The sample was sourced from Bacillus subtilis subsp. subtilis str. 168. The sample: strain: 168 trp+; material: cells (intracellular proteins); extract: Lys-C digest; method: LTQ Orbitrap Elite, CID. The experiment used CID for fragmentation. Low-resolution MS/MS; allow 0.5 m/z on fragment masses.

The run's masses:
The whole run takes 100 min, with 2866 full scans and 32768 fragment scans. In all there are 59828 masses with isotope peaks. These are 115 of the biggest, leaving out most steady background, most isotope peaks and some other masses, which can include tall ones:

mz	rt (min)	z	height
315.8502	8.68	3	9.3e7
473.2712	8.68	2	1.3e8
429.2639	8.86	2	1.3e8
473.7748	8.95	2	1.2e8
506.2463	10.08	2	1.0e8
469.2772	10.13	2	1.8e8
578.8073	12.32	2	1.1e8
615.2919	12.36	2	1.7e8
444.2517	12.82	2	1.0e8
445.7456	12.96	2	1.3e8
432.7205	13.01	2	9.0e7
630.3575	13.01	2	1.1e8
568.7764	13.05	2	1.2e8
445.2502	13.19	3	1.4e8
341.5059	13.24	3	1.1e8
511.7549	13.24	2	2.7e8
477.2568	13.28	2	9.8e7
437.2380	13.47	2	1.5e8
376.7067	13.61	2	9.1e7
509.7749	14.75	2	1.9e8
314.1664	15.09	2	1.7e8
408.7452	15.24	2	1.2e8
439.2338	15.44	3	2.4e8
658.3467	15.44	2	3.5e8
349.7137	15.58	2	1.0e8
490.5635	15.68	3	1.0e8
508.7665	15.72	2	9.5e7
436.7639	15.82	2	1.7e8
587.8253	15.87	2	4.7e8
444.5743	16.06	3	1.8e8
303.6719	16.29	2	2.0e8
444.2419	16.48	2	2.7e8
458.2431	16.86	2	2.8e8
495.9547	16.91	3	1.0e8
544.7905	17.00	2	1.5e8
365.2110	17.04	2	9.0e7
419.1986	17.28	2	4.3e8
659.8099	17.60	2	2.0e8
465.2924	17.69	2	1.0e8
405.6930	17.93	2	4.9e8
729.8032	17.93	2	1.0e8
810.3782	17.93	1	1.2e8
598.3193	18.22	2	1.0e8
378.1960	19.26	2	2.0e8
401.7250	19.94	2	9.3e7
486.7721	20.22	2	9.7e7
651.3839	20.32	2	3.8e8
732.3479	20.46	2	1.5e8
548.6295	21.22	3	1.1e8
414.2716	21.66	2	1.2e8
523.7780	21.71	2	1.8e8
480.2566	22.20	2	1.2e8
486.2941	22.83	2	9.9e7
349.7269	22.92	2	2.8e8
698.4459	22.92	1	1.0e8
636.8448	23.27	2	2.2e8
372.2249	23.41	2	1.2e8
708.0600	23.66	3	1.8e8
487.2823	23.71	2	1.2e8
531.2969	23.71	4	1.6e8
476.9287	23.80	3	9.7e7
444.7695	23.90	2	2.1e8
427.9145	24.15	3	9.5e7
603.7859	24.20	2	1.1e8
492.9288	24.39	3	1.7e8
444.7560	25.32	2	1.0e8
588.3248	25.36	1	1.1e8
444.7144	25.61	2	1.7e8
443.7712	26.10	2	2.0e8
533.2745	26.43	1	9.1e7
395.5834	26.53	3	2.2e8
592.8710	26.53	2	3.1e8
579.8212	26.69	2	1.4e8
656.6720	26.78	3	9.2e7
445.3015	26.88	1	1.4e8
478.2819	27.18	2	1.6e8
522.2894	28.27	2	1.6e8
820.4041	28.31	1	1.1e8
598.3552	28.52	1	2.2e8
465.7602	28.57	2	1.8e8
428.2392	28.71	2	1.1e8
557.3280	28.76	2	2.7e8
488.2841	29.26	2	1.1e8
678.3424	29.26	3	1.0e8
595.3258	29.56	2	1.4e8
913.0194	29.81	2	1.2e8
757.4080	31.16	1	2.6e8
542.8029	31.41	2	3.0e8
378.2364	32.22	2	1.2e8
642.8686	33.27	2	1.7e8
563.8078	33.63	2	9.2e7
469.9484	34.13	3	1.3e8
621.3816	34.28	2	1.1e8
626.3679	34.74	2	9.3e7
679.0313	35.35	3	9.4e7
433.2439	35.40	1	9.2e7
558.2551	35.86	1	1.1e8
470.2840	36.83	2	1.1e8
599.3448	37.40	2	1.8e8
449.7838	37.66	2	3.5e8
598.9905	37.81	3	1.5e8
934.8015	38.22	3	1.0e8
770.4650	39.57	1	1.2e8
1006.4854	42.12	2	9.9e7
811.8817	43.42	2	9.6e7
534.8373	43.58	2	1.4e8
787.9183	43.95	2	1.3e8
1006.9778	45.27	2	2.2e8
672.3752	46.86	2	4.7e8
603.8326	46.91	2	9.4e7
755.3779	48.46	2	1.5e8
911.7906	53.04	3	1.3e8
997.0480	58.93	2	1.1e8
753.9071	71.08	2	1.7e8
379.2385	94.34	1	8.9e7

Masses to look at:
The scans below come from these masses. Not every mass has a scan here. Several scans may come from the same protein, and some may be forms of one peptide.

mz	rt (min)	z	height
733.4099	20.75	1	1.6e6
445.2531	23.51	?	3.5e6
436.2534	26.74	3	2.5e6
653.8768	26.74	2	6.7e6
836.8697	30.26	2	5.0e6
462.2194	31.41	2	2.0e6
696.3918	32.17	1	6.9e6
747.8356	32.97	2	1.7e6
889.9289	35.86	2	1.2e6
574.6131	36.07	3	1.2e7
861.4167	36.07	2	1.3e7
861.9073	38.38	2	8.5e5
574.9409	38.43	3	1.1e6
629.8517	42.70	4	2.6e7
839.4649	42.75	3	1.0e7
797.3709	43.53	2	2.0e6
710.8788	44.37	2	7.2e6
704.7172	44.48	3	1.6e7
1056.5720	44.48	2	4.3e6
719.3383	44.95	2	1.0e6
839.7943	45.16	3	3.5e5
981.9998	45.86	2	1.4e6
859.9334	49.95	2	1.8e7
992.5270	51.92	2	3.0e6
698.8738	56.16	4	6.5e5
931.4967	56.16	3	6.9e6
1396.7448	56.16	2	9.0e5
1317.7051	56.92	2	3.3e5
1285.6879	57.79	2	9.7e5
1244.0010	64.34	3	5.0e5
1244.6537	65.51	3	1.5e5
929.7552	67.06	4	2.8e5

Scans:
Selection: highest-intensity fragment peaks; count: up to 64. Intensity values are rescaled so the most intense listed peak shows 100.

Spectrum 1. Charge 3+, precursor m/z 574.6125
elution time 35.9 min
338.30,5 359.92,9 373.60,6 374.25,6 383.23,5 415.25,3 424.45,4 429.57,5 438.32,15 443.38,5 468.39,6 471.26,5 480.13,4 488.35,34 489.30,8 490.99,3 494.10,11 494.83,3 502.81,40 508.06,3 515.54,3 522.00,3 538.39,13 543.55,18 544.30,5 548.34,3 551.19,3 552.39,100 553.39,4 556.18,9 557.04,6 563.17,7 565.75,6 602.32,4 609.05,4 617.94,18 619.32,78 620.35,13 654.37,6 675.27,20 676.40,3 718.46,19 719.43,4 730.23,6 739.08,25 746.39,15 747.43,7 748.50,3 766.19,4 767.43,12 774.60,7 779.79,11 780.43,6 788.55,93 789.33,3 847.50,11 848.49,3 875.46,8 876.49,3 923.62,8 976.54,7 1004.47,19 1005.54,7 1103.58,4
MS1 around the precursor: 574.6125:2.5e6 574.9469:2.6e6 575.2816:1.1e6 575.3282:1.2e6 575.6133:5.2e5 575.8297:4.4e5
Putative peptide: RQENFAEEVMNQVK - 99%
Protein: Elongation factor Ts (tsf, P80700)
Fragment annotation: 552.39 = b9++, 788.55 = b13++, 619.32 = y5, 502.81 = b8++, 488.35 = y4, 739.08 = b12++, 675.27 = b5, 718.46 = y6, 1004.47 = b8, 543.55 = b9-H2O++, 617.94 = b10++, 746.39 = b6, 438.32 = b7++, 620.35 = y5 13C, 847.50 = y7, 359.92 = y6++, 875.46 = b7, 489.30 = y4 13C, 976.54 = y8, 747.43 = b6 13C, 1005.54 = b8 13C, 374.25 = y3, 471.26 = y4-NH3, 602.32 = y5-NH3, 424.45 = y7++, 1103.58 = b9, 876.49 = b7 13C, 848.49 = y7 13C, 676.40 = b5 13C

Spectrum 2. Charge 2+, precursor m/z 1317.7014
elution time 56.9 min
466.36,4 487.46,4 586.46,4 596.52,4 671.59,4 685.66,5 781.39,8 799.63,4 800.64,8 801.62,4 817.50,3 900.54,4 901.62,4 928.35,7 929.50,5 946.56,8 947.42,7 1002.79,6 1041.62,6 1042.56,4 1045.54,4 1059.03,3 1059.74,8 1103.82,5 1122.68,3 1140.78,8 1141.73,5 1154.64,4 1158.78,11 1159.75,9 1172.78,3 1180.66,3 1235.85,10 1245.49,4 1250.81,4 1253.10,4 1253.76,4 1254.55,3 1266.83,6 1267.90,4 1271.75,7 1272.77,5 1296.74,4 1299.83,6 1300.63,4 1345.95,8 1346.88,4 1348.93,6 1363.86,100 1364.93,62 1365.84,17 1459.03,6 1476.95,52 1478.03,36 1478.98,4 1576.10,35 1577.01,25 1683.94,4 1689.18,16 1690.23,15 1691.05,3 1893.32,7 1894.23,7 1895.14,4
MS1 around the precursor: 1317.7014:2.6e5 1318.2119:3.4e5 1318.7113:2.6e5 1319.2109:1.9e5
Putative peptide: EQLLEEGFIVLPYTSDDVVLARK - 99%
Protein: Thiazole synthase (thiG, O31618)
Fragment annotation: 1363.86 = y12, 1364.93 = y12 13C, 1476.95 = y13, 1478.03 = y13 13C, 1576.10 = y14, 1577.01 = y14 13C, 1689.18 = y15, 1690.23 = y15 13C, 1158.78 = b10, 1235.85 = b22-H2O++, 1159.75 = b10 13C, 800.64 = y7, 1059.74 = b9, 1345.95 = y12-H2O, 946.56 = b8, 1140.78 = b10-H2O, 1894.23 = y17 13C, 1893.32 = y17, 1271.75 = b11, 1041.62 = b9-H2O, 1459.03 = y13-H2O, 1266.83 = y11, 1002.79 = y9, 685.66 = y6, 1272.77 = b11 13C, 1103.82 = y10, 1253.76 = b11-H2O, 586.46 = y5, 1267.90 = y11 13C, 487.46 = y4, 466.36 = b4-H2O, 596.52 = b5-NH3, 801.62 = y7 13C, 799.63 = b7

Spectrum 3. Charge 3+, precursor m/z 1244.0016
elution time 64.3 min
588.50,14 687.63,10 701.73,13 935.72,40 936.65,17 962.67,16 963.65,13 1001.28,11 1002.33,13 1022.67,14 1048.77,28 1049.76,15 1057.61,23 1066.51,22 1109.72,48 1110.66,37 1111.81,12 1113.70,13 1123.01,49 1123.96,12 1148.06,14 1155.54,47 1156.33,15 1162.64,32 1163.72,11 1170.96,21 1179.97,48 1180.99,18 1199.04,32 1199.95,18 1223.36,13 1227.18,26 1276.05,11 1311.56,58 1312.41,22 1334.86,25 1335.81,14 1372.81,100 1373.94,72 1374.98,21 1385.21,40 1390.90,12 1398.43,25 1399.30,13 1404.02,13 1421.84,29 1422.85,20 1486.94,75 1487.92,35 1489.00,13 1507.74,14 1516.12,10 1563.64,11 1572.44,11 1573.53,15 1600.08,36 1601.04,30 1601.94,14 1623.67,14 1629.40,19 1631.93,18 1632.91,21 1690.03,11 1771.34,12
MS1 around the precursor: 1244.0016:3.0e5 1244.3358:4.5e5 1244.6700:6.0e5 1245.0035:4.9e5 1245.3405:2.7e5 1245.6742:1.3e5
Putative peptide: LEELGVHAIM(+15.99)PGASPIGSGQGILNPLNLSFIIEQAK - 90%
Protein: Thiazole synthase (thiG, O31618)
Fragment annotation: 1372.81 = y12, 1486.94 = y13, 1373.94 = y12 13C, 1311.56 = y26++, 1123.01 = b23++, 1109.72 = b10, 1179.97 = b24++, 1155.54 = y22++, 935.72 = y8, 1385.21 = y27++, 1110.66 = b10 13C, 1600.08 = y14, 1487.92 = y13 13C, 1199.04 = y23++, 1162.64 = y10, 1601.04 = y14 13C, 1421.84 = b14, 1048.77 = y9, 1334.86 = b13, 1398.43 = b28++, 1066.51 = b22++, 1170.96 = b24-H2O++, 1632.91 = b16 13C, 1422.85 = b14 13C, 1631.93 = b16, 936.65 = y8 13C, 962.67 = b9, 1049.76 = y9 13C, 588.50 = y5, 1335.81 = b13 13C, 1623.67 = y32++, 1113.70 = b23-H2O++, 1163.72 = y10 13C, 1276.05 = b26-H2O++ or y11

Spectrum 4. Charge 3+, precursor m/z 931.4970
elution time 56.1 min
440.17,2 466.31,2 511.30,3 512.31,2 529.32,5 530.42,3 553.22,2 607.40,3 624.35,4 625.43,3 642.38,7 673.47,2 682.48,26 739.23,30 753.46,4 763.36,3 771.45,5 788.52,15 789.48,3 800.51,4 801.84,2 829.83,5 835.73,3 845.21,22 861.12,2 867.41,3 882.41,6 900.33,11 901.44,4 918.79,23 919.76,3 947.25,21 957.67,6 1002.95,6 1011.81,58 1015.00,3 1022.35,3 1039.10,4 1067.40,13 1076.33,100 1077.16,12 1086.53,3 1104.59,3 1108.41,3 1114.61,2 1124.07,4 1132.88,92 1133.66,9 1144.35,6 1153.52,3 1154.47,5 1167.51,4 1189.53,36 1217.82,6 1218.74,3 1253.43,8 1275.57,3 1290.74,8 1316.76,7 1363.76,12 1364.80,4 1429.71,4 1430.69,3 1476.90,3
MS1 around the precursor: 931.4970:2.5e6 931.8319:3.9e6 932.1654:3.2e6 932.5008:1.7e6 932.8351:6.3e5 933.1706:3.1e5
Against scan 2, this peptide measures about 158.08 Da heavier. The peaks in common include that scan's y7, y12 and y13. Shifted by that mass: scan 2's b7 to 957.67 (b9 here), b8 to 1104.59 (b10 here), b9 to 1217.82 (b11 here), b10 to 1316.76 (b12 here), b11 to 1429.71 (b13 here).
Putative peptide: ASEQLLEEGFIVLPYTSDDVVLARK - 99%
Protein: Thiazole synthase (thiG, O31618)
Fragment annotation: 1076.33 = y19++, 1132.88 = y20++, 1011.81 = y18++, 1189.53 = y21++, 739.23 = y13++, 682.48 = y12++, 918.79 = y16++, 845.21 = y15++, 947.25 = y17++, 788.52 = y14++, 1067.40 = y19-H2O++, 1363.76 = y12, 900.33 = b8, 1253.43 = y22++, 1316.76 = b12, 642.38 = b6, 882.41 = b8-H2O, 957.67 = b9, 1217.82 = b11, 529.32 = b5, 771.45 = b7, 1364.80 = y12 13C, 624.35 = b6-H2O, 800.51 = y7, 1429.71 = b13, 901.44 = b8 13C, 753.46 = b7-H2O, 1104.59 = b10, 1476.90 = y13, 511.30 = b5-H2O, 1430.69 = b13 13C, 1218.74 = b11 13C

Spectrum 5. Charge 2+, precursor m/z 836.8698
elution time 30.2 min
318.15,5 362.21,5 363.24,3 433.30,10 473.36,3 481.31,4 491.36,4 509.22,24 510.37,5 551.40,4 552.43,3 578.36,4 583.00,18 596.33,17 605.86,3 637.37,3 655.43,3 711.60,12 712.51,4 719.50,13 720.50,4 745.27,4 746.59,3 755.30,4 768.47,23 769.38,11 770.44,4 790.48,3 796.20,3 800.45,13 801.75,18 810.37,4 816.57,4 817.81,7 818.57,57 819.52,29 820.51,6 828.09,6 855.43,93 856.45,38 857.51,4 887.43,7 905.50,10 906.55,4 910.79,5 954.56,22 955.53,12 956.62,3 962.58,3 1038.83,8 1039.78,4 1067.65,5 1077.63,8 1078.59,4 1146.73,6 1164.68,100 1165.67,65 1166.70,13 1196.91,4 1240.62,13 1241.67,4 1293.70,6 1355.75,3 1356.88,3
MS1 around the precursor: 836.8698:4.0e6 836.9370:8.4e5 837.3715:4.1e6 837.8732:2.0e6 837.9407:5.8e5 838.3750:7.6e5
Putative peptide: unidentified

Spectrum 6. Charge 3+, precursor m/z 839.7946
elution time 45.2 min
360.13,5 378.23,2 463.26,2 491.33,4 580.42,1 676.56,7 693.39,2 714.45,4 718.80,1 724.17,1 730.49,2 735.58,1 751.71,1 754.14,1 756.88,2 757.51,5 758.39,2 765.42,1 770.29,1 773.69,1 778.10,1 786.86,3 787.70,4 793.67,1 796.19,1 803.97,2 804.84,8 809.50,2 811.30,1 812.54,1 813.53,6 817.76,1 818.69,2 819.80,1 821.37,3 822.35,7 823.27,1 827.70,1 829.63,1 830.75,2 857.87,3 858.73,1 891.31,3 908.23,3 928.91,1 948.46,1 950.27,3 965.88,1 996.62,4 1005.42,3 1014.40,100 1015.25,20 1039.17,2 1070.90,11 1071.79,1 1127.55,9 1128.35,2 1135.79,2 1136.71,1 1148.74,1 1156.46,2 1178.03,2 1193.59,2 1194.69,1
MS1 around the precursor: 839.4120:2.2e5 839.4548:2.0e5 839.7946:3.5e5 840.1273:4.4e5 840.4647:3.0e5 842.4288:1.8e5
Putative peptide: YTLLPN(+0.98)TAGASTAEEAVRIARLAK - 40% or YTLLPNTAGASTAEEAVRIAR(+0.98)LAK - 30% or YTLLPNTAGASTAEEAVR(+0.98)IARLAK - 10%
Protein: Thiazole synthase (thiG, O31618), if the peptide is right
Fragment annotation, assuming the first: 1014.40 = y20++, 1070.90 = y21++, 1127.55 = y22++, 676.56 = y20+++, 360.13 = b3-H2O, 491.33 = b4, 908.23 = y18++

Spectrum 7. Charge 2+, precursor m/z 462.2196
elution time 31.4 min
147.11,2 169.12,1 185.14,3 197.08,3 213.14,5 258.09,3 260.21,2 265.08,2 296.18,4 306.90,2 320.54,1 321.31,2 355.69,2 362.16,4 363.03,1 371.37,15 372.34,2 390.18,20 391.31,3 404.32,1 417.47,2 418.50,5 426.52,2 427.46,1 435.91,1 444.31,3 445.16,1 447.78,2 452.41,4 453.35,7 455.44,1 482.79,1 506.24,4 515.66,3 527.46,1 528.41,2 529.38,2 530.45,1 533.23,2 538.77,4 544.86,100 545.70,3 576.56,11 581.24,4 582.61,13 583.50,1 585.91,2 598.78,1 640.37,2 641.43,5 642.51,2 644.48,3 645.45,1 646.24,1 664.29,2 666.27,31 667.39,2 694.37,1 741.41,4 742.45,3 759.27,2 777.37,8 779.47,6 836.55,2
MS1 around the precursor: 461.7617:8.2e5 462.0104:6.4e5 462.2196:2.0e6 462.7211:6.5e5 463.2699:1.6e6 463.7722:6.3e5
Putative peptide: SGLC(+57.02)DMIK - 99%
Protein: Thiazole synthase (thiG, O31618)
Fragment annotation: 666.27 = y5, 390.18 = y6++ or a4, 777.37 = b7, 453.35 = precursor-H2O++, 779.47 = y6, 506.24 = y4, 258.09 = b3, 260.21 = y2, 667.39 = y5 13C, 759.27 = b7-H2O, 147.11 = y1, 836.55 = y7

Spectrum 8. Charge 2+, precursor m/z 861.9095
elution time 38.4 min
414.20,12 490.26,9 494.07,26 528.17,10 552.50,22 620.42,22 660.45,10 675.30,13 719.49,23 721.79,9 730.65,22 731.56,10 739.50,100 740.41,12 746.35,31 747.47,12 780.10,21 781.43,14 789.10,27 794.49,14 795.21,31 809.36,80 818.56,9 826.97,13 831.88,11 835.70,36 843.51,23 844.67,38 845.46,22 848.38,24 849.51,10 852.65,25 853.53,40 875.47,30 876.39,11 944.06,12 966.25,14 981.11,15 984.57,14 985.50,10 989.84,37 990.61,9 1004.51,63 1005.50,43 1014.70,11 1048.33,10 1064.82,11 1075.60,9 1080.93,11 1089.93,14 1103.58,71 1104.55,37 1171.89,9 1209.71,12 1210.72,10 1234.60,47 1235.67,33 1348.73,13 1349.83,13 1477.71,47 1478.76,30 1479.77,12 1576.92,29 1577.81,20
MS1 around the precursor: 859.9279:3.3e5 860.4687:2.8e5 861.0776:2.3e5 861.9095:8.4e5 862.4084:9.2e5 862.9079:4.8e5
Compared with scan 1, this peptide measures about 0.99 Da heavier. Shared peaks include that scan's b5, b6, b7, b8, b9, b9++ and b12++.
Putative peptide: RQENFAEEVMNQ(+0.98)VK - 85% or RQENFAEEVMN(+0.98)QVK - 15%
Protein: Elongation factor Ts (tsf, P80700)
Fragment annotation, assuming the first: 739.50 = b12++, 1103.58 = b9, 1004.51 = b8, 1477.71 = b12, 1234.60 = b10, 1005.50 = b8 13C, 1104.55 = b9 13C, 1235.67 = b10 13C, 746.35 = b6, 1478.76 = b12 13C, 875.47 = b7, 789.10 = b13++, 848.38 = y7, 719.49 = y6, 620.42 = y5, 552.50 = b9++, 675.30 = b5, 1348.73 = b11, 1349.83 = b11 13C, 414.20 = b3, 747.47 = b6 13C, 876.39 = b7 13C, 528.17 = b4, 849.51 = y7 13C, 1075.60 = a9

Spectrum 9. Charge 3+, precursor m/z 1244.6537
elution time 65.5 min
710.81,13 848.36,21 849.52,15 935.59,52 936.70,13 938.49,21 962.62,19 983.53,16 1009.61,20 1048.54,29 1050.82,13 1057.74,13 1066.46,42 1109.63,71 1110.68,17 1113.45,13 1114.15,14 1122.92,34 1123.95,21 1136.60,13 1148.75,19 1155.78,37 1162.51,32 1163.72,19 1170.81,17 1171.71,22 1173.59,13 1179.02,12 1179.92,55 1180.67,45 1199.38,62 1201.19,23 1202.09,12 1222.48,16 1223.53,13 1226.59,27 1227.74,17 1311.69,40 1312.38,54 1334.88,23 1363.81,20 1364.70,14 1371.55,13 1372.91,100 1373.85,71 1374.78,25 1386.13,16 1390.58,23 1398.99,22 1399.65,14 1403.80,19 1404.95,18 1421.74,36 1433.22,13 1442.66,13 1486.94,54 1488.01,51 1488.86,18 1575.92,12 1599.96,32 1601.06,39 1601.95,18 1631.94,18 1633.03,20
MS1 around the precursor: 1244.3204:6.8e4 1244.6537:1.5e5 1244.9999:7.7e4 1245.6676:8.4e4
Putative peptide: LEELGVHAIM(+15.99)PGASPIGSGQ(+0.98)GILN(+0.98)PLNLSFIIEQAK - 25% or LEELGVHAIM(+15.99)PGASPIGSGQGILN(+0.98)PLNLSFIIEQAK selected as M+1 - 20% or LEELGVHAIM(+15.99)PGASPIGSGQ(+0.98)GILNPLN(+0.98)LSFIIEQAK - 15% or LEELGVHAIM(+15.99)PGASPIGSGQ(+0.98)GILNPLNLSFIIEQAK selected as M+1 - 15%
Protein: Thiazole synthase (thiG, O31618), if the peptide is right
Fragment annotation, assuming the first: 1372.91 = y12, 1109.63 = b10, 1373.85 = y12 13C, 1312.38 = y26++, 935.59 = y8, 1066.46 = b22++, 1601.06 = y14, 1421.74 = b14, 1122.92 = b23++, 1162.51 = y10, 1048.54 = y9, 1334.88 = b13, 1171.71 = b24-H2O++, 848.36 = y7, 1633.03 = b16 13C, 962.62 = b9, 1403.80 = b14-H2O, 1404.95 = b14-H2O 13C, 1631.94 = b16, 1601.95 = y14 13C, 1110.68 = b10 13C, 1386.13 = y27++, 1399.65 = b28++, 1114.15 = b23-H2O++, 1057.74 = b22-H2O++, 936.70 = y8 13C, 1442.66 = y28++ or b29++

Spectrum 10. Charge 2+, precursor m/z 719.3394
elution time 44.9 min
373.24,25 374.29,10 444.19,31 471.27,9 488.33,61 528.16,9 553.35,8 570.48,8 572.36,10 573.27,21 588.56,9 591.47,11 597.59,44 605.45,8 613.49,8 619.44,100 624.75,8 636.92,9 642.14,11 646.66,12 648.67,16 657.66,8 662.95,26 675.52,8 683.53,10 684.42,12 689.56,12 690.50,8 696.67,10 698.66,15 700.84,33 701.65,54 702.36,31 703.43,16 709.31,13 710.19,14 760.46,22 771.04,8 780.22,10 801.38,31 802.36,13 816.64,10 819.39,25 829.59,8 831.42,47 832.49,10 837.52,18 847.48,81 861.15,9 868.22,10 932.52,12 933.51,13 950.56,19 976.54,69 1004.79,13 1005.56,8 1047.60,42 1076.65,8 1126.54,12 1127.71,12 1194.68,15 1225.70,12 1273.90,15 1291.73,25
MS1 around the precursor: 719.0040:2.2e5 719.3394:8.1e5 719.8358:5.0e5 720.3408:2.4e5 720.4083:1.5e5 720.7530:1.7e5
Relative to scan 1, this peptide measures about 284.15 Da lighter. The peaks in common include that scan's y4, y5, y7 and y8. Moved by the same mass: scan 1's b9 to 819.39 (b7 here).
Putative peptide: ENFAEEVMNQVK - 99%
Protein: Elongation factor Ts (tsf, P80700)
Fragment annotation: 619.44 = y5, 847.48 = y7, 976.54 = y8, 488.33 = y4, 1047.60 = y9, 702.36 = b6-H2O, 444.19 = b4-H2O, 801.38 = b7-H2O, 1291.73 = b11, 373.24 = b3-H2O, 819.39 = b7, 573.27 = b5-H2O, 950.56 = b8, 703.43 = b6-H2O 13C, 1194.68 = y10, 933.51 = b8-NH3, 932.52 = b8-H2O, 829.59 = y7-H2O

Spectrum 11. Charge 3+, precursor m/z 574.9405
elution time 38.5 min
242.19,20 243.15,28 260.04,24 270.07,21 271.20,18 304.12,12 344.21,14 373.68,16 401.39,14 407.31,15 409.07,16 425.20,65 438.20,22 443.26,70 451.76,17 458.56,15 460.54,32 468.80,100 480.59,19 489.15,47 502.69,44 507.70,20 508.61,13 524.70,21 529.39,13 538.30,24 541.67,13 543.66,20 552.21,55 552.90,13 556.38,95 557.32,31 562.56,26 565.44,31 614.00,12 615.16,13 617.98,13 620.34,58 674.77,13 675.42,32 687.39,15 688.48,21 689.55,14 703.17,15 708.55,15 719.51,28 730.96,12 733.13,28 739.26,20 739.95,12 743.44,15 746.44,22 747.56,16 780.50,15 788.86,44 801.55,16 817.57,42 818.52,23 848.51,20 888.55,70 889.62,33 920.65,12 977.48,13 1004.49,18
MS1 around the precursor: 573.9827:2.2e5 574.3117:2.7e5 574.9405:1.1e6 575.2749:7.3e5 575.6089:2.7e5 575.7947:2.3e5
The same neutral mass as scan 8, at another charge and at about the same time. Recurring here: that scan's b5, b6, b8, b9++, b13++, y5, y6 and y7.
Putative peptide: RQENFAEEVMNQ(+0.98)VK - 85% or RQENFAEEVMN(+0.98)QVK - 15%
Protein: Elongation factor Ts (tsf, P80700)
Fragment annotation, assuming the first: 425.20 = y7++, 620.34 = y5, 552.21 = b9++, 489.15 = y8++ or y4, 502.69 = b8++, 788.86 = b13++, 675.42 = b5, 719.51 = y6, 438.20 = b7++, 746.44 = b6, 848.51 = y7, 1004.49 = b8, 977.48 = y8, 617.98 = b10++, 674.77 = b11++

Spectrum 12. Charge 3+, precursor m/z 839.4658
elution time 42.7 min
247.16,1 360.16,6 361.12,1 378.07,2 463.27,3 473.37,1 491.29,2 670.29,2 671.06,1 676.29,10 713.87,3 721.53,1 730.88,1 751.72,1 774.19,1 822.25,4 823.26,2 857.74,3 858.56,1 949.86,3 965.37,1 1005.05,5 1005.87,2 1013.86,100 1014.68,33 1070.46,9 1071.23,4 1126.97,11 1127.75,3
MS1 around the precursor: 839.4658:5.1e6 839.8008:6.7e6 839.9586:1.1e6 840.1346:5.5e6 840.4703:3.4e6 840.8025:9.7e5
Putative peptide: YTLLPNTAGASTAEEAVRIARLAK - 90%
Protein: Thiazole synthase (thiG, O31618)
Fragment annotation: 1013.86 = y20++, 1126.97 = y22++, 676.29 = y20+++, 1070.46 = y21++, 360.16 = b3-H2O, 822.25 = y16++, 713.87 = y21+++, 463.27 = a4, 857.74 = y17++, 491.29 = b4, 378.07 = b3, 361.12 = b3-H2O 13C

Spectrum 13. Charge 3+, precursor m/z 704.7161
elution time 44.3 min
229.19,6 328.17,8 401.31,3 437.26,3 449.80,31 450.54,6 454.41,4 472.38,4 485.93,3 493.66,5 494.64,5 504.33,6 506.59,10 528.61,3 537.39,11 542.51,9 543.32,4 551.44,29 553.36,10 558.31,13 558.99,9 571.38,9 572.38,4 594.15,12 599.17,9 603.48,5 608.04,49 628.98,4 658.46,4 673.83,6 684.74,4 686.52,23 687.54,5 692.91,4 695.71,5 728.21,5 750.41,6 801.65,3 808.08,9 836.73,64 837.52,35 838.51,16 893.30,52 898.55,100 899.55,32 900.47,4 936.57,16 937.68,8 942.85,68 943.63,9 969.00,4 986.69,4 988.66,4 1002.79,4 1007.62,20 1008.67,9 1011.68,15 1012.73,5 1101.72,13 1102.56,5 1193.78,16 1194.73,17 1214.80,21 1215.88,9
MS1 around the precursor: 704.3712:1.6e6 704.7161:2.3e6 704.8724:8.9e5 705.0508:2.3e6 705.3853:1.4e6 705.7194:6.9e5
Putative peptide: VEVIGC(+57.02)SRSLLPDPVETLK - 99%
Protein: Thiazole synthase (thiG, O31618)
Fragment annotation: 898.55 = y8, 942.85 = y17++, 836.73 = y15++, 893.30 = y16++, 608.04 = b11++, 899.55 = y8 13C, 449.80 = y8++, 551.44 = b10++, 686.52 = y6, 1214.80 = b11, 1194.73 = y11-NH3, 1193.78 = y11-H2O, 1011.68 = y9, 558.31 = y15+++, 1101.72 = b10, 506.59 = y9++, 571.38 = y5-H2O, 599.17 = b11-H2O++, 542.51 = b10-H2O++, 808.08 = y14++, 1215.88 = b11 13C, 328.17 = b3, 229.19 = b2, 728.21 = y13++, 1012.73 = y9 13C, 687.54 = y6 13C, 1102.56 = b10 13C, 988.66 = b9, 658.46 = b6, 472.38 = y4-H2O, 684.74 = y12++, 401.31 = y7++, 801.65 = y7

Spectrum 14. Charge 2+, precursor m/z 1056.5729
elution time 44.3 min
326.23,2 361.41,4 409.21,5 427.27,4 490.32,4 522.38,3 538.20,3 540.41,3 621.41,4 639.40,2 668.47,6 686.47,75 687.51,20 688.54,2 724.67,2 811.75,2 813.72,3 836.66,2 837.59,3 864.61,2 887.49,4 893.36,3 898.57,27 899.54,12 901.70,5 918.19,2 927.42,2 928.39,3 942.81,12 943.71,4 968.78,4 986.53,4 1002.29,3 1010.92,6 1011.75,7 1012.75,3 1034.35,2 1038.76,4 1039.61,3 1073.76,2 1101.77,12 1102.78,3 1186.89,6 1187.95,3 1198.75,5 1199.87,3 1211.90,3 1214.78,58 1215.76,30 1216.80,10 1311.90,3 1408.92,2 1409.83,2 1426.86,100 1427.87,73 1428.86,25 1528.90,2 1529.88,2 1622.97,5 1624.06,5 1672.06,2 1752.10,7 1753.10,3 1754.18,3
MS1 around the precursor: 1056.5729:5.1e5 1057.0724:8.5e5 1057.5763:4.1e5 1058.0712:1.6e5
The same neutral mass as scan 13, in a different charge state and at about the same time. Shared peaks include scan 13's b10, b11, y6, y8, y9, y15++ and y17++.
Putative peptide: VEVIGC(+57.02)SRSLLPDPVETLK - 99%
Protein: Thiazole synthase (thiG, O31618)
Fragment annotation: 1426.86 = b13, 686.47 = y6, 1427.87 = b13 13C, 1214.78 = b11, 1215.76 = b11 13C, 898.57 = y8, 687.51 = y6 13C, 942.81 = y17++, 1101.77 = b10, 899.54 = y8 13C, 1752.10 = b16, 1011.75 = y9, 668.47 = y6-H2O, 1624.06 = b15 13C, 1622.97 = b15, 901.70 = b8, 361.41 = y3, 490.32 = y4, 1102.78 = b10 13C, 1311.90 = b12, 1012.75 = y9 13C, 1753.10 = b16 13C, 1211.90 = y11, 1409.83 = b13-NH3, 836.66 = y15++, 1408.92 = b13-H2O, 1672.06 = y15, 1073.76 = a10

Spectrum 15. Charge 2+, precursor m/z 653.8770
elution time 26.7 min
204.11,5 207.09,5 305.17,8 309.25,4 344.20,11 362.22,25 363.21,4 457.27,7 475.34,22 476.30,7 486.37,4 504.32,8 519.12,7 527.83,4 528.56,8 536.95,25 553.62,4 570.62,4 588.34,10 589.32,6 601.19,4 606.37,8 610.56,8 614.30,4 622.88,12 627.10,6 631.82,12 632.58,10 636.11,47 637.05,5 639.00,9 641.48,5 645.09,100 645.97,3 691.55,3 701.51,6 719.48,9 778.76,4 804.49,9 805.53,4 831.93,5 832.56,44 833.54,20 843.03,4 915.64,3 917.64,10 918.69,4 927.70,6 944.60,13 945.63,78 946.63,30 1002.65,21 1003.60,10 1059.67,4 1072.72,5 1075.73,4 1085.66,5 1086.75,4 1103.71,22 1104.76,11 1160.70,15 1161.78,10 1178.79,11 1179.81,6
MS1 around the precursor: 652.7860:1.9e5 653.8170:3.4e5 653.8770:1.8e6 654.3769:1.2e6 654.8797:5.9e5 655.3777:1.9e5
Putative peptide: SFQSRLLLGTGK - 99%
Protein: Thiazole synthase (thiG, O31618)
Fragment annotation: 645.09 = precursor-H2O++, 945.63 = b8, 832.56 = b7, 946.63 = b8 13C, 536.95 = y10++, 362.22 = y4, 1103.71 = b10, 475.34 = y5, 1002.65 = b9, 833.54 = b7 13C, 1160.70 = b11, 944.60 = y9, 1104.76 = b10 13C, 344.20 = y4-H2O, 588.34 = b5-H2O or y6, 917.64 = a8, 1161.78 = b11 13C, 1003.60 = b9 13C, 719.48 = b6, 804.49 = a7, 606.37 = b5, 305.17 = y3, 610.56 = y11++, 476.30 = y5 13C, 457.27 = y5-H2O, 207.09 = a2, 1072.72 = y10, 1085.66 = b10-H2O, 204.11 = y2, 363.21 = b3, 1075.73 = a10

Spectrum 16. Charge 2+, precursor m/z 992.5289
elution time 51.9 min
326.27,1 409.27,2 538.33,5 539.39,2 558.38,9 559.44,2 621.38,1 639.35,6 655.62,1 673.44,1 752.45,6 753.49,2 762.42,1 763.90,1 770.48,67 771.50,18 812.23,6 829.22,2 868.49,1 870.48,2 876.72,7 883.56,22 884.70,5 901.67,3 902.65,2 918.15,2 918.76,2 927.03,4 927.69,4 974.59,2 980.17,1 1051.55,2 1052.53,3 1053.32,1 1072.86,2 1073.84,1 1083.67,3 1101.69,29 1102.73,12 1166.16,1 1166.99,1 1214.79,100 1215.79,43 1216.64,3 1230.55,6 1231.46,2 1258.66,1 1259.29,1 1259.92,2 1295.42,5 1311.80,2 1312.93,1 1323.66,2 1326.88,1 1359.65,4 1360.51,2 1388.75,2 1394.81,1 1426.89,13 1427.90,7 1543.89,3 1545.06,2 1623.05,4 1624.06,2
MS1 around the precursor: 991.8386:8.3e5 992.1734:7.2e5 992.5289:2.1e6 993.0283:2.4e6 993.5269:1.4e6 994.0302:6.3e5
Relative to scan 13, this peptide measures about 128.08 Da lighter. Shared peaks include that scan's b10 and b11. Shifted by that mass, divided by the ion's charge: scan 13's y6 to 558.38 (y5 here), y7 to 673.44 (y6 here), y8 to 770.48 (y7 here), y16++ to 829.22 (y15++ here).
Putative peptide: VEVIGC(+57.02)SRSLLPDPVETL - 99%
Protein: Thiazole synthase (thiG, O31618)
Fragment annotation: 1214.79 = b11, 770.48 = y7, 1215.79 = b11 13C, 1101.69 = b10, 883.56 = y8 or b8-H2O, 771.50 = y7 13C, 1426.89 = b13, 1102.73 = b10 13C, 558.38 = y5, 876.72 = b16++, 1427.90 = b13 13C, 752.45 = y7-H2O, 1623.05 = b15, 927.03 = b17++, 1543.89 = y14, 901.67 = b8, 829.22 = y15++, 1624.06 = b15 13C, 1545.06 = y14 13C, 1311.80 = b12, 902.65 = b8 13C, 559.44 = y5 13C, 1312.93 = b12 13C, 673.44 = y6

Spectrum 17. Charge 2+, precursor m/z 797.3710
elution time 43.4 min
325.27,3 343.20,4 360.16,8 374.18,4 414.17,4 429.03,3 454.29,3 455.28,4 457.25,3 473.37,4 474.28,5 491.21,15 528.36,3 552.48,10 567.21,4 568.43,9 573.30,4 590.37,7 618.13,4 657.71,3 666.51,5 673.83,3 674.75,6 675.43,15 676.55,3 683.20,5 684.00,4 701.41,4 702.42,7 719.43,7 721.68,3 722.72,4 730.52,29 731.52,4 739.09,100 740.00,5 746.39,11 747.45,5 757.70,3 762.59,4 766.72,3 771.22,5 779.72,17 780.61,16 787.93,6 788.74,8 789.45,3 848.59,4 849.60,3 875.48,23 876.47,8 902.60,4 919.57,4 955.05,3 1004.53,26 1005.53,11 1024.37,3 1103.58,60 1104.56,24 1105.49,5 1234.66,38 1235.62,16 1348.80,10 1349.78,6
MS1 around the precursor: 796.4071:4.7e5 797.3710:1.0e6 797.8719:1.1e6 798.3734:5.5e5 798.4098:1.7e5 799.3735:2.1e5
Compared with scan 1, the neutral mass is about 128.09 Da lighter. Recurring here: that scan's b5, b6, b7, b8, b9, b9++ and b12++. Moved by the same mass: scan 1's y4 to 360.16 (y3 here), y5 to 491.21 (y4 here), y6 to 590.37 (y5 here), y7 to 719.43 (y6 here), y8 to 848.59 (y7 here).
Putative peptide: RQENFAEEVMNQV - 99%
Protein: Elongation factor Ts (tsf, P80700)
Fragment annotation: 739.09 = b12++, 1103.58 = b9, 1234.66 = b10, 1004.53 = b8, 1104.56 = b9 13C, 875.48 = b7, 1235.62 = b10 13C, 491.21 = y4, 675.43 = b5, 746.39 = b6, 1005.53 = b8 13C, 1348.80 = b11, 552.48 = b9++, 788.74 = precursor-H2O++, 876.47 = b7 13C, 360.16 = y3, 590.37 = y5, 702.42 = y6-NH3, 719.43 = y6, 1349.78 = b11 13C, 474.28 = y4-NH3, 747.45 = b6 13C, 848.59 = y7, 343.20 = y3-NH3, 473.37 = y4-H2O, 701.41 = y6-H2O, 573.30 = y5-NH3, 919.57 = y8, 414.17 = b3, 676.55 = b5 13C, 528.36 = b4, 849.60 = y7 13C

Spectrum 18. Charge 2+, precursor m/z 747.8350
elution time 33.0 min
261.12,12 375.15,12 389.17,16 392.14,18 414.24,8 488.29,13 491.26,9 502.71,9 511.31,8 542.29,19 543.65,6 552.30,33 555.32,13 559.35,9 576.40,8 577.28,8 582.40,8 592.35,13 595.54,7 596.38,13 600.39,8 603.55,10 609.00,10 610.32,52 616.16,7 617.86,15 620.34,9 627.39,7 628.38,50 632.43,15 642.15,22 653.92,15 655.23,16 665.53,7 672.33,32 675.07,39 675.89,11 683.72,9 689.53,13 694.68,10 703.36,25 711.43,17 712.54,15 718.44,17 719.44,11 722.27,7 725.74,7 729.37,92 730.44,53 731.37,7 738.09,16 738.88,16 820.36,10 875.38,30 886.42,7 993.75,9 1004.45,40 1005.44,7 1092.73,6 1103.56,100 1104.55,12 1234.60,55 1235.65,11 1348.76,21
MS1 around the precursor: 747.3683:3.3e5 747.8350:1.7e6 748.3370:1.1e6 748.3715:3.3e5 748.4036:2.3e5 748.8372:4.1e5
Against scan 17, the neutral mass is about 99.07 Da lighter. Shared peaks include that scan's b3, b7, b8, b9, b9++ and b10. Shifted by that mass: that scan's y3 to 261.12 (y2 here), y4 to 392.14 (y3 here), y5 to 491.26 (y4 here), y6 to 620.34 (y5 here), y8 to 820.36 (y7 here).
Putative peptide: RQENFAEEVMNQ - 99%
Protein: Elongation factor Ts (tsf, P80700)
Fragment annotation: 1103.56 = b9, 729.37 = b6-NH3, 1234.60 = b10, 730.44 = b6-NH3 13C, 1004.45 = b8, 675.07 = b11++, 552.30 = b9++, 875.38 = b7, 392.14 = y3, 617.86 = b10++, 261.12 = y2, 375.15 = y3-NH3, 1104.55 = b9 13C, 1235.65 = b10 13C, 820.36 = y7, 620.34 = y5, 491.26 = y4, 502.71 = b8++, 414.24 = b3, 511.31 = b4-NH3, 1005.44 = b8 13C

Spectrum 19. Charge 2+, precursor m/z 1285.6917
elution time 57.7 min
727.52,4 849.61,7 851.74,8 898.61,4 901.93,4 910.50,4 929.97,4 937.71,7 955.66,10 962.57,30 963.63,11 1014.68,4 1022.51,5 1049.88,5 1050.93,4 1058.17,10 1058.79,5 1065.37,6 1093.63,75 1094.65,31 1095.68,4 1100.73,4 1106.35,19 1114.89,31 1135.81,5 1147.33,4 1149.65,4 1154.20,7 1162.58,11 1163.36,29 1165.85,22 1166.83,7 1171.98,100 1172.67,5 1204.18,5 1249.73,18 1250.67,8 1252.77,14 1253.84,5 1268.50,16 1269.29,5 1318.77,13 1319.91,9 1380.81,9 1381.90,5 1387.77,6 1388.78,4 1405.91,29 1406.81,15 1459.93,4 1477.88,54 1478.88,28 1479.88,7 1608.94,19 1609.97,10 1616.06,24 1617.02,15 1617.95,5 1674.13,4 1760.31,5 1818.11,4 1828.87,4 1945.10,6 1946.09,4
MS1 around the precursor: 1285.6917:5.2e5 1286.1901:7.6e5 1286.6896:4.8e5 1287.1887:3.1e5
Putative peptide: LEELGVHAIMPGASPIGSGQGILNPL - 99%
Protein: Thiazole synthase (thiG, O31618)
Fragment annotation: 1171.98 = b24++, 1093.63 = b10, 1477.88 = y16, 1094.65 = b10 13C, 1114.89 = b23++, 962.57 = b9, 1405.91 = b14, 1478.88 = y16 13C, 1616.06 = b16, 1165.85 = y12, 1608.94 = y17, 1406.81 = b14 13C, 1617.02 = b16 13C, 1252.77 = y13, 1318.77 = b13, 963.63 = b9 13C, 1058.17 = b22++, 1609.97 = y17 13C, 955.66 = y10, 1319.91 = b13 13C, 1380.81 = y15, 1166.83 = y12 13C, 849.61 = b8, 937.71 = y10-H2O, 1387.77 = b14-H2O, 1945.10 = b20, 1253.84 = y13 13C, 1172.67 = b11-H2O, 1381.90 = y15 13C, 1946.09 = b20 13C, 1459.93 = y16-H2O, 898.61 = y9

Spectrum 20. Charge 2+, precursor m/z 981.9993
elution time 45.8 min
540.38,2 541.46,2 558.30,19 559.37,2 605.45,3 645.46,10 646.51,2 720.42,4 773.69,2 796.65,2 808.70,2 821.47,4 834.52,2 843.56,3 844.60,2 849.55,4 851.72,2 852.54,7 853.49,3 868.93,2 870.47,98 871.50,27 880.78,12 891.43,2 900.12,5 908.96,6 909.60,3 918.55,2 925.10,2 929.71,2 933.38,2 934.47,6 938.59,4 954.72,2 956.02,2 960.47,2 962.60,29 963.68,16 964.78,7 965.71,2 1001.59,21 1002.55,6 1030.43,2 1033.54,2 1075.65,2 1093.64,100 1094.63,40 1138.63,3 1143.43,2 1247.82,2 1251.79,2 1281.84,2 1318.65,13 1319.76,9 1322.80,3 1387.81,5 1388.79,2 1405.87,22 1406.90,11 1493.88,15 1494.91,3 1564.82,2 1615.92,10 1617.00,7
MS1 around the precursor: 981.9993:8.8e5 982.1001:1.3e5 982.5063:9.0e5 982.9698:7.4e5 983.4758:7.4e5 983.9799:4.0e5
Against scan 19, the neutral mass is about 607.38 Da lighter. Shared peaks include that scan's b8, b9, b10, b13, b14 and b16. Shifted by that mass: scan 19's y12 to 558.30 (y6 here), y13 to 645.46 (y7 here), y16 to 870.47 (y10 here), y17 to 1001.59 (y11 here).
Putative peptide: LEELGVHAIMPGASPIGSGQ - 99%
Protein: Thiazole synthase (thiG, O31618)
Fragment annotation: 1093.64 = b10, 870.47 = y10, 1094.63 = b10 13C, 962.60 = b9, 871.50 = y10 13C, 1405.87 = b14, 1001.59 = y11, 558.30 = y6, 963.68 = b9 13C, 1318.65 = b13, 880.78 = b18++, 1406.90 = b14 13C, 645.46 = y7, 1615.92 = b16, 1319.76 = b13 13C, 1617.00 = b16 13C, 1002.55 = y11 13C, 1387.81 = b14-H2O, 821.47 = a8, 849.55 = b8, 1322.80 = y14, 541.46 = y6-NH3, 559.37 = y6 13C, 646.51 = y7 13C, 1075.65 = b10-H2O

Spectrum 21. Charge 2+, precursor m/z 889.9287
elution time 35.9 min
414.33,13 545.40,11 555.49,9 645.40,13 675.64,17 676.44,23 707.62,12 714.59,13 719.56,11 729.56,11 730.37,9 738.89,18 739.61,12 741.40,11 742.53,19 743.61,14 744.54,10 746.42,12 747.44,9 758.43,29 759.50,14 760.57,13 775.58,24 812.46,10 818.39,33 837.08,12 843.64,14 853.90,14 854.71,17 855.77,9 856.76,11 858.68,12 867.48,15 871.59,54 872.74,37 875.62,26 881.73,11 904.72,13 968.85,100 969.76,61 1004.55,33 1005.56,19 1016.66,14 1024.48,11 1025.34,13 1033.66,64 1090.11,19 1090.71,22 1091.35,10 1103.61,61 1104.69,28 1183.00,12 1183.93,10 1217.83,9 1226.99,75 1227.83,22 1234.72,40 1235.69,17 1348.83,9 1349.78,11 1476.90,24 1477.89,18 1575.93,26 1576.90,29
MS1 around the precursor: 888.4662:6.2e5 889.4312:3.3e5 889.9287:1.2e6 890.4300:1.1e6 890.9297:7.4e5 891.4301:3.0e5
Putative peptide: unassigned

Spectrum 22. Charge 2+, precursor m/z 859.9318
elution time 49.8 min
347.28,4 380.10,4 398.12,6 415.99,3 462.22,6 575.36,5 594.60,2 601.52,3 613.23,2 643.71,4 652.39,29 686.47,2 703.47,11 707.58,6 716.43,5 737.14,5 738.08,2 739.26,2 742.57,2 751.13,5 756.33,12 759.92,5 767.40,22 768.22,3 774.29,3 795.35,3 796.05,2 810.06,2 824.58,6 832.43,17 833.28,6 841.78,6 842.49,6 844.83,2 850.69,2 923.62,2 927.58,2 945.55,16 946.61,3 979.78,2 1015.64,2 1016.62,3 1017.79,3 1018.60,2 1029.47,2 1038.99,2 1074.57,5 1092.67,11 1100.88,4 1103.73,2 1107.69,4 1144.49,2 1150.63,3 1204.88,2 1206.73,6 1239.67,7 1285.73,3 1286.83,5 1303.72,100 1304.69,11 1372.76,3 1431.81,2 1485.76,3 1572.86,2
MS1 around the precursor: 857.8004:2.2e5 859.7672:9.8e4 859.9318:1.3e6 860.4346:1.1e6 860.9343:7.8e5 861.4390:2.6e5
Putative peptide: EASQPNFLEQLDLSK - 99%
Protein: Thiazole synthase (thiG, O31618)
Fragment annotation: 1303.72 = y11, 652.39 = y11++, 832.43 = y7, 945.55 = y8, 756.33 = b7-H2O, 1304.69 = y11 13C, 1092.67 = y9, 703.47 = y6, 1239.67 = b11-H2O, 462.22 = y4, 833.28 = y7 13C, 398.12 = b4-H2O, 1206.73 = y10, 759.92 = y13++, 1074.57 = y9-H2O, 716.43 = y12++, 575.36 = y5, 347.28 = y3, 1372.76 = b12, 774.29 = b7, 1485.76 = b13, 1285.73 = y11-H2O, 1016.62 = b9, 946.61 = y8 13C, 1431.81 = y12, 686.47 = y6-NH3, 927.58 = y8-H2O, 1144.49 = b10

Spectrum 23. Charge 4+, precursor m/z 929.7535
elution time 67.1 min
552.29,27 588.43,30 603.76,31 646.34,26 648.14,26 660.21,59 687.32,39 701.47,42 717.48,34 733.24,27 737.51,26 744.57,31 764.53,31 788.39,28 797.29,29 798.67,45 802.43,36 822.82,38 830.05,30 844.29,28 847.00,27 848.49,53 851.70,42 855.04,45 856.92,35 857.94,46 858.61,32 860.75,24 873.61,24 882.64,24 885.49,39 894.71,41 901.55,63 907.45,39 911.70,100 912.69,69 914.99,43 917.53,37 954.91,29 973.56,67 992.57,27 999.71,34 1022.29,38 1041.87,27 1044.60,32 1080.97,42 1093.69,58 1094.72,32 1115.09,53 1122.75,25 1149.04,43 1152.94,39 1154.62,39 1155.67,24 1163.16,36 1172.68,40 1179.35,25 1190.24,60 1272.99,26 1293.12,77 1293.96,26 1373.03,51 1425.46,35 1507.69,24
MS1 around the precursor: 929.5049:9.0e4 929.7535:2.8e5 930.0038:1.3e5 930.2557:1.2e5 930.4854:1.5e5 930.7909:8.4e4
Putative peptide: LEELGVHAIMPGASPIGSGQ(+0.98)GILNPLNLSFIIEQAK selected as M+1 - 70% or LEELGVHAIMPGASPIGSGQGILN(+0.98)PLNLSFIIEQAK selected as M+1 - 15%
Protein: Thiazole synthase (thiG, O31618)
Fragment annotation, assuming the first: 973.56 = b20++, 1093.69 = b10, 1115.09 = b23++, 848.49 = y7, 1373.03 = y12, 701.47 = y6, 1022.29 = y19++, 1094.72 = b10 13C, 588.43 = y5, 1041.87 = y20-H2O++, 1507.69 = b30++

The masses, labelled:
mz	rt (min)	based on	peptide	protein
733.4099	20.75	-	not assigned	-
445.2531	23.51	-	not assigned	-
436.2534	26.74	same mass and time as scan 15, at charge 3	SFQSRLLLGTGK	thiG
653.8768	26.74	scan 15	SFQSRLLLGTGK	thiG
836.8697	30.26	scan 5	not assigned	-
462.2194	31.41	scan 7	SGLC(+57.02)DMIK	thiG
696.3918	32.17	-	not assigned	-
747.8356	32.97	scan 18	RQENFAEEVMNQ	tsf
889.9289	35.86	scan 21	not assigned	-
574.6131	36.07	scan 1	RQENFAEEVMNQVK	tsf
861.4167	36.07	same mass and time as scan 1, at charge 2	RQENFAEEVMNQVK	tsf
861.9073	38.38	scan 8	RQENFAEEVMNQ(+0.98)VK (site uncertain)	tsf
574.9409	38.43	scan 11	RQENFAEEVMNQ(+0.98)VK (site uncertain)	tsf
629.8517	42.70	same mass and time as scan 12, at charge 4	YTLLPNTAGASTAEEAVRIARLAK	thiG
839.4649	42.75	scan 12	YTLLPNTAGASTAEEAVRIARLAK	thiG
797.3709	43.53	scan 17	RQENFAEEVMNQV	tsf
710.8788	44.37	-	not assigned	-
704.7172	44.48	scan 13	VEVIGC(+57.02)SRSLLPDPVETLK	thiG
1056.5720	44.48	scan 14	VEVIGC(+57.02)SRSLLPDPVETLK	thiG
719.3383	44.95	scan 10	ENFAEEVMNQVK	tsf
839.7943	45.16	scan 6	YTLLPN(+0.98)TAGASTAEEAVRIARLAK (only a guess)	thiG, if the peptide is right
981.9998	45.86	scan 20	LEELGVHAIMPGASPIGSGQ	thiG
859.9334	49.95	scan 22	EASQPNFLEQLDLSK	thiG
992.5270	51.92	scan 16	VEVIGC(+57.02)SRSLLPDPVETL	thiG
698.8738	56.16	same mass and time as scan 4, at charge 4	ASEQLLEEGFIVLPYTSDDVVLARK	thiG
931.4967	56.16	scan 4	ASEQLLEEGFIVLPYTSDDVVLARK	thiG
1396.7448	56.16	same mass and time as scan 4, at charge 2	ASEQLLEEGFIVLPYTSDDVVLARK	thiG
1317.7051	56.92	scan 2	EQLLEEGFIVLPYTSDDVVLARK	thiG
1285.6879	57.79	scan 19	LEELGVHAIMPGASPIGSGQGILNPL	thiG
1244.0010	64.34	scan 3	LEELGVHAIM(+15.99)PGASPIGSGQGILNPLNLSFIIEQAK	thiG
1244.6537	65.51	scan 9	LEELGVHAIM(+15.99)PGASPIGSGQ(+0.98)GILN(+0.98)PLNLSFIIEQAK (only a guess)	thiG, if the peptide is right
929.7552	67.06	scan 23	LEELGVHAIMPGASPIGSGQ(+0.98)GILNPLNLSFIIEQAK selected as M+1 (uncertain)	thiG

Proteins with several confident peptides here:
- Scans 1, 8, 10, 11, 17 and 18: 4 peptides of Elongation factor Ts (tsf, P80700). These scans cover residues 279-292 of its 293 residues.
- Scans 2, 3, 4, 7, 12, 13, 14, 15, 16, 19, 20, 22 and 23: 11 peptides of Thiazole synthase (thiG, O31618). These scans cover residues 10-21, 51-89 and 91-178 of its 256 residues. Scans 6 and 9 may belong here too.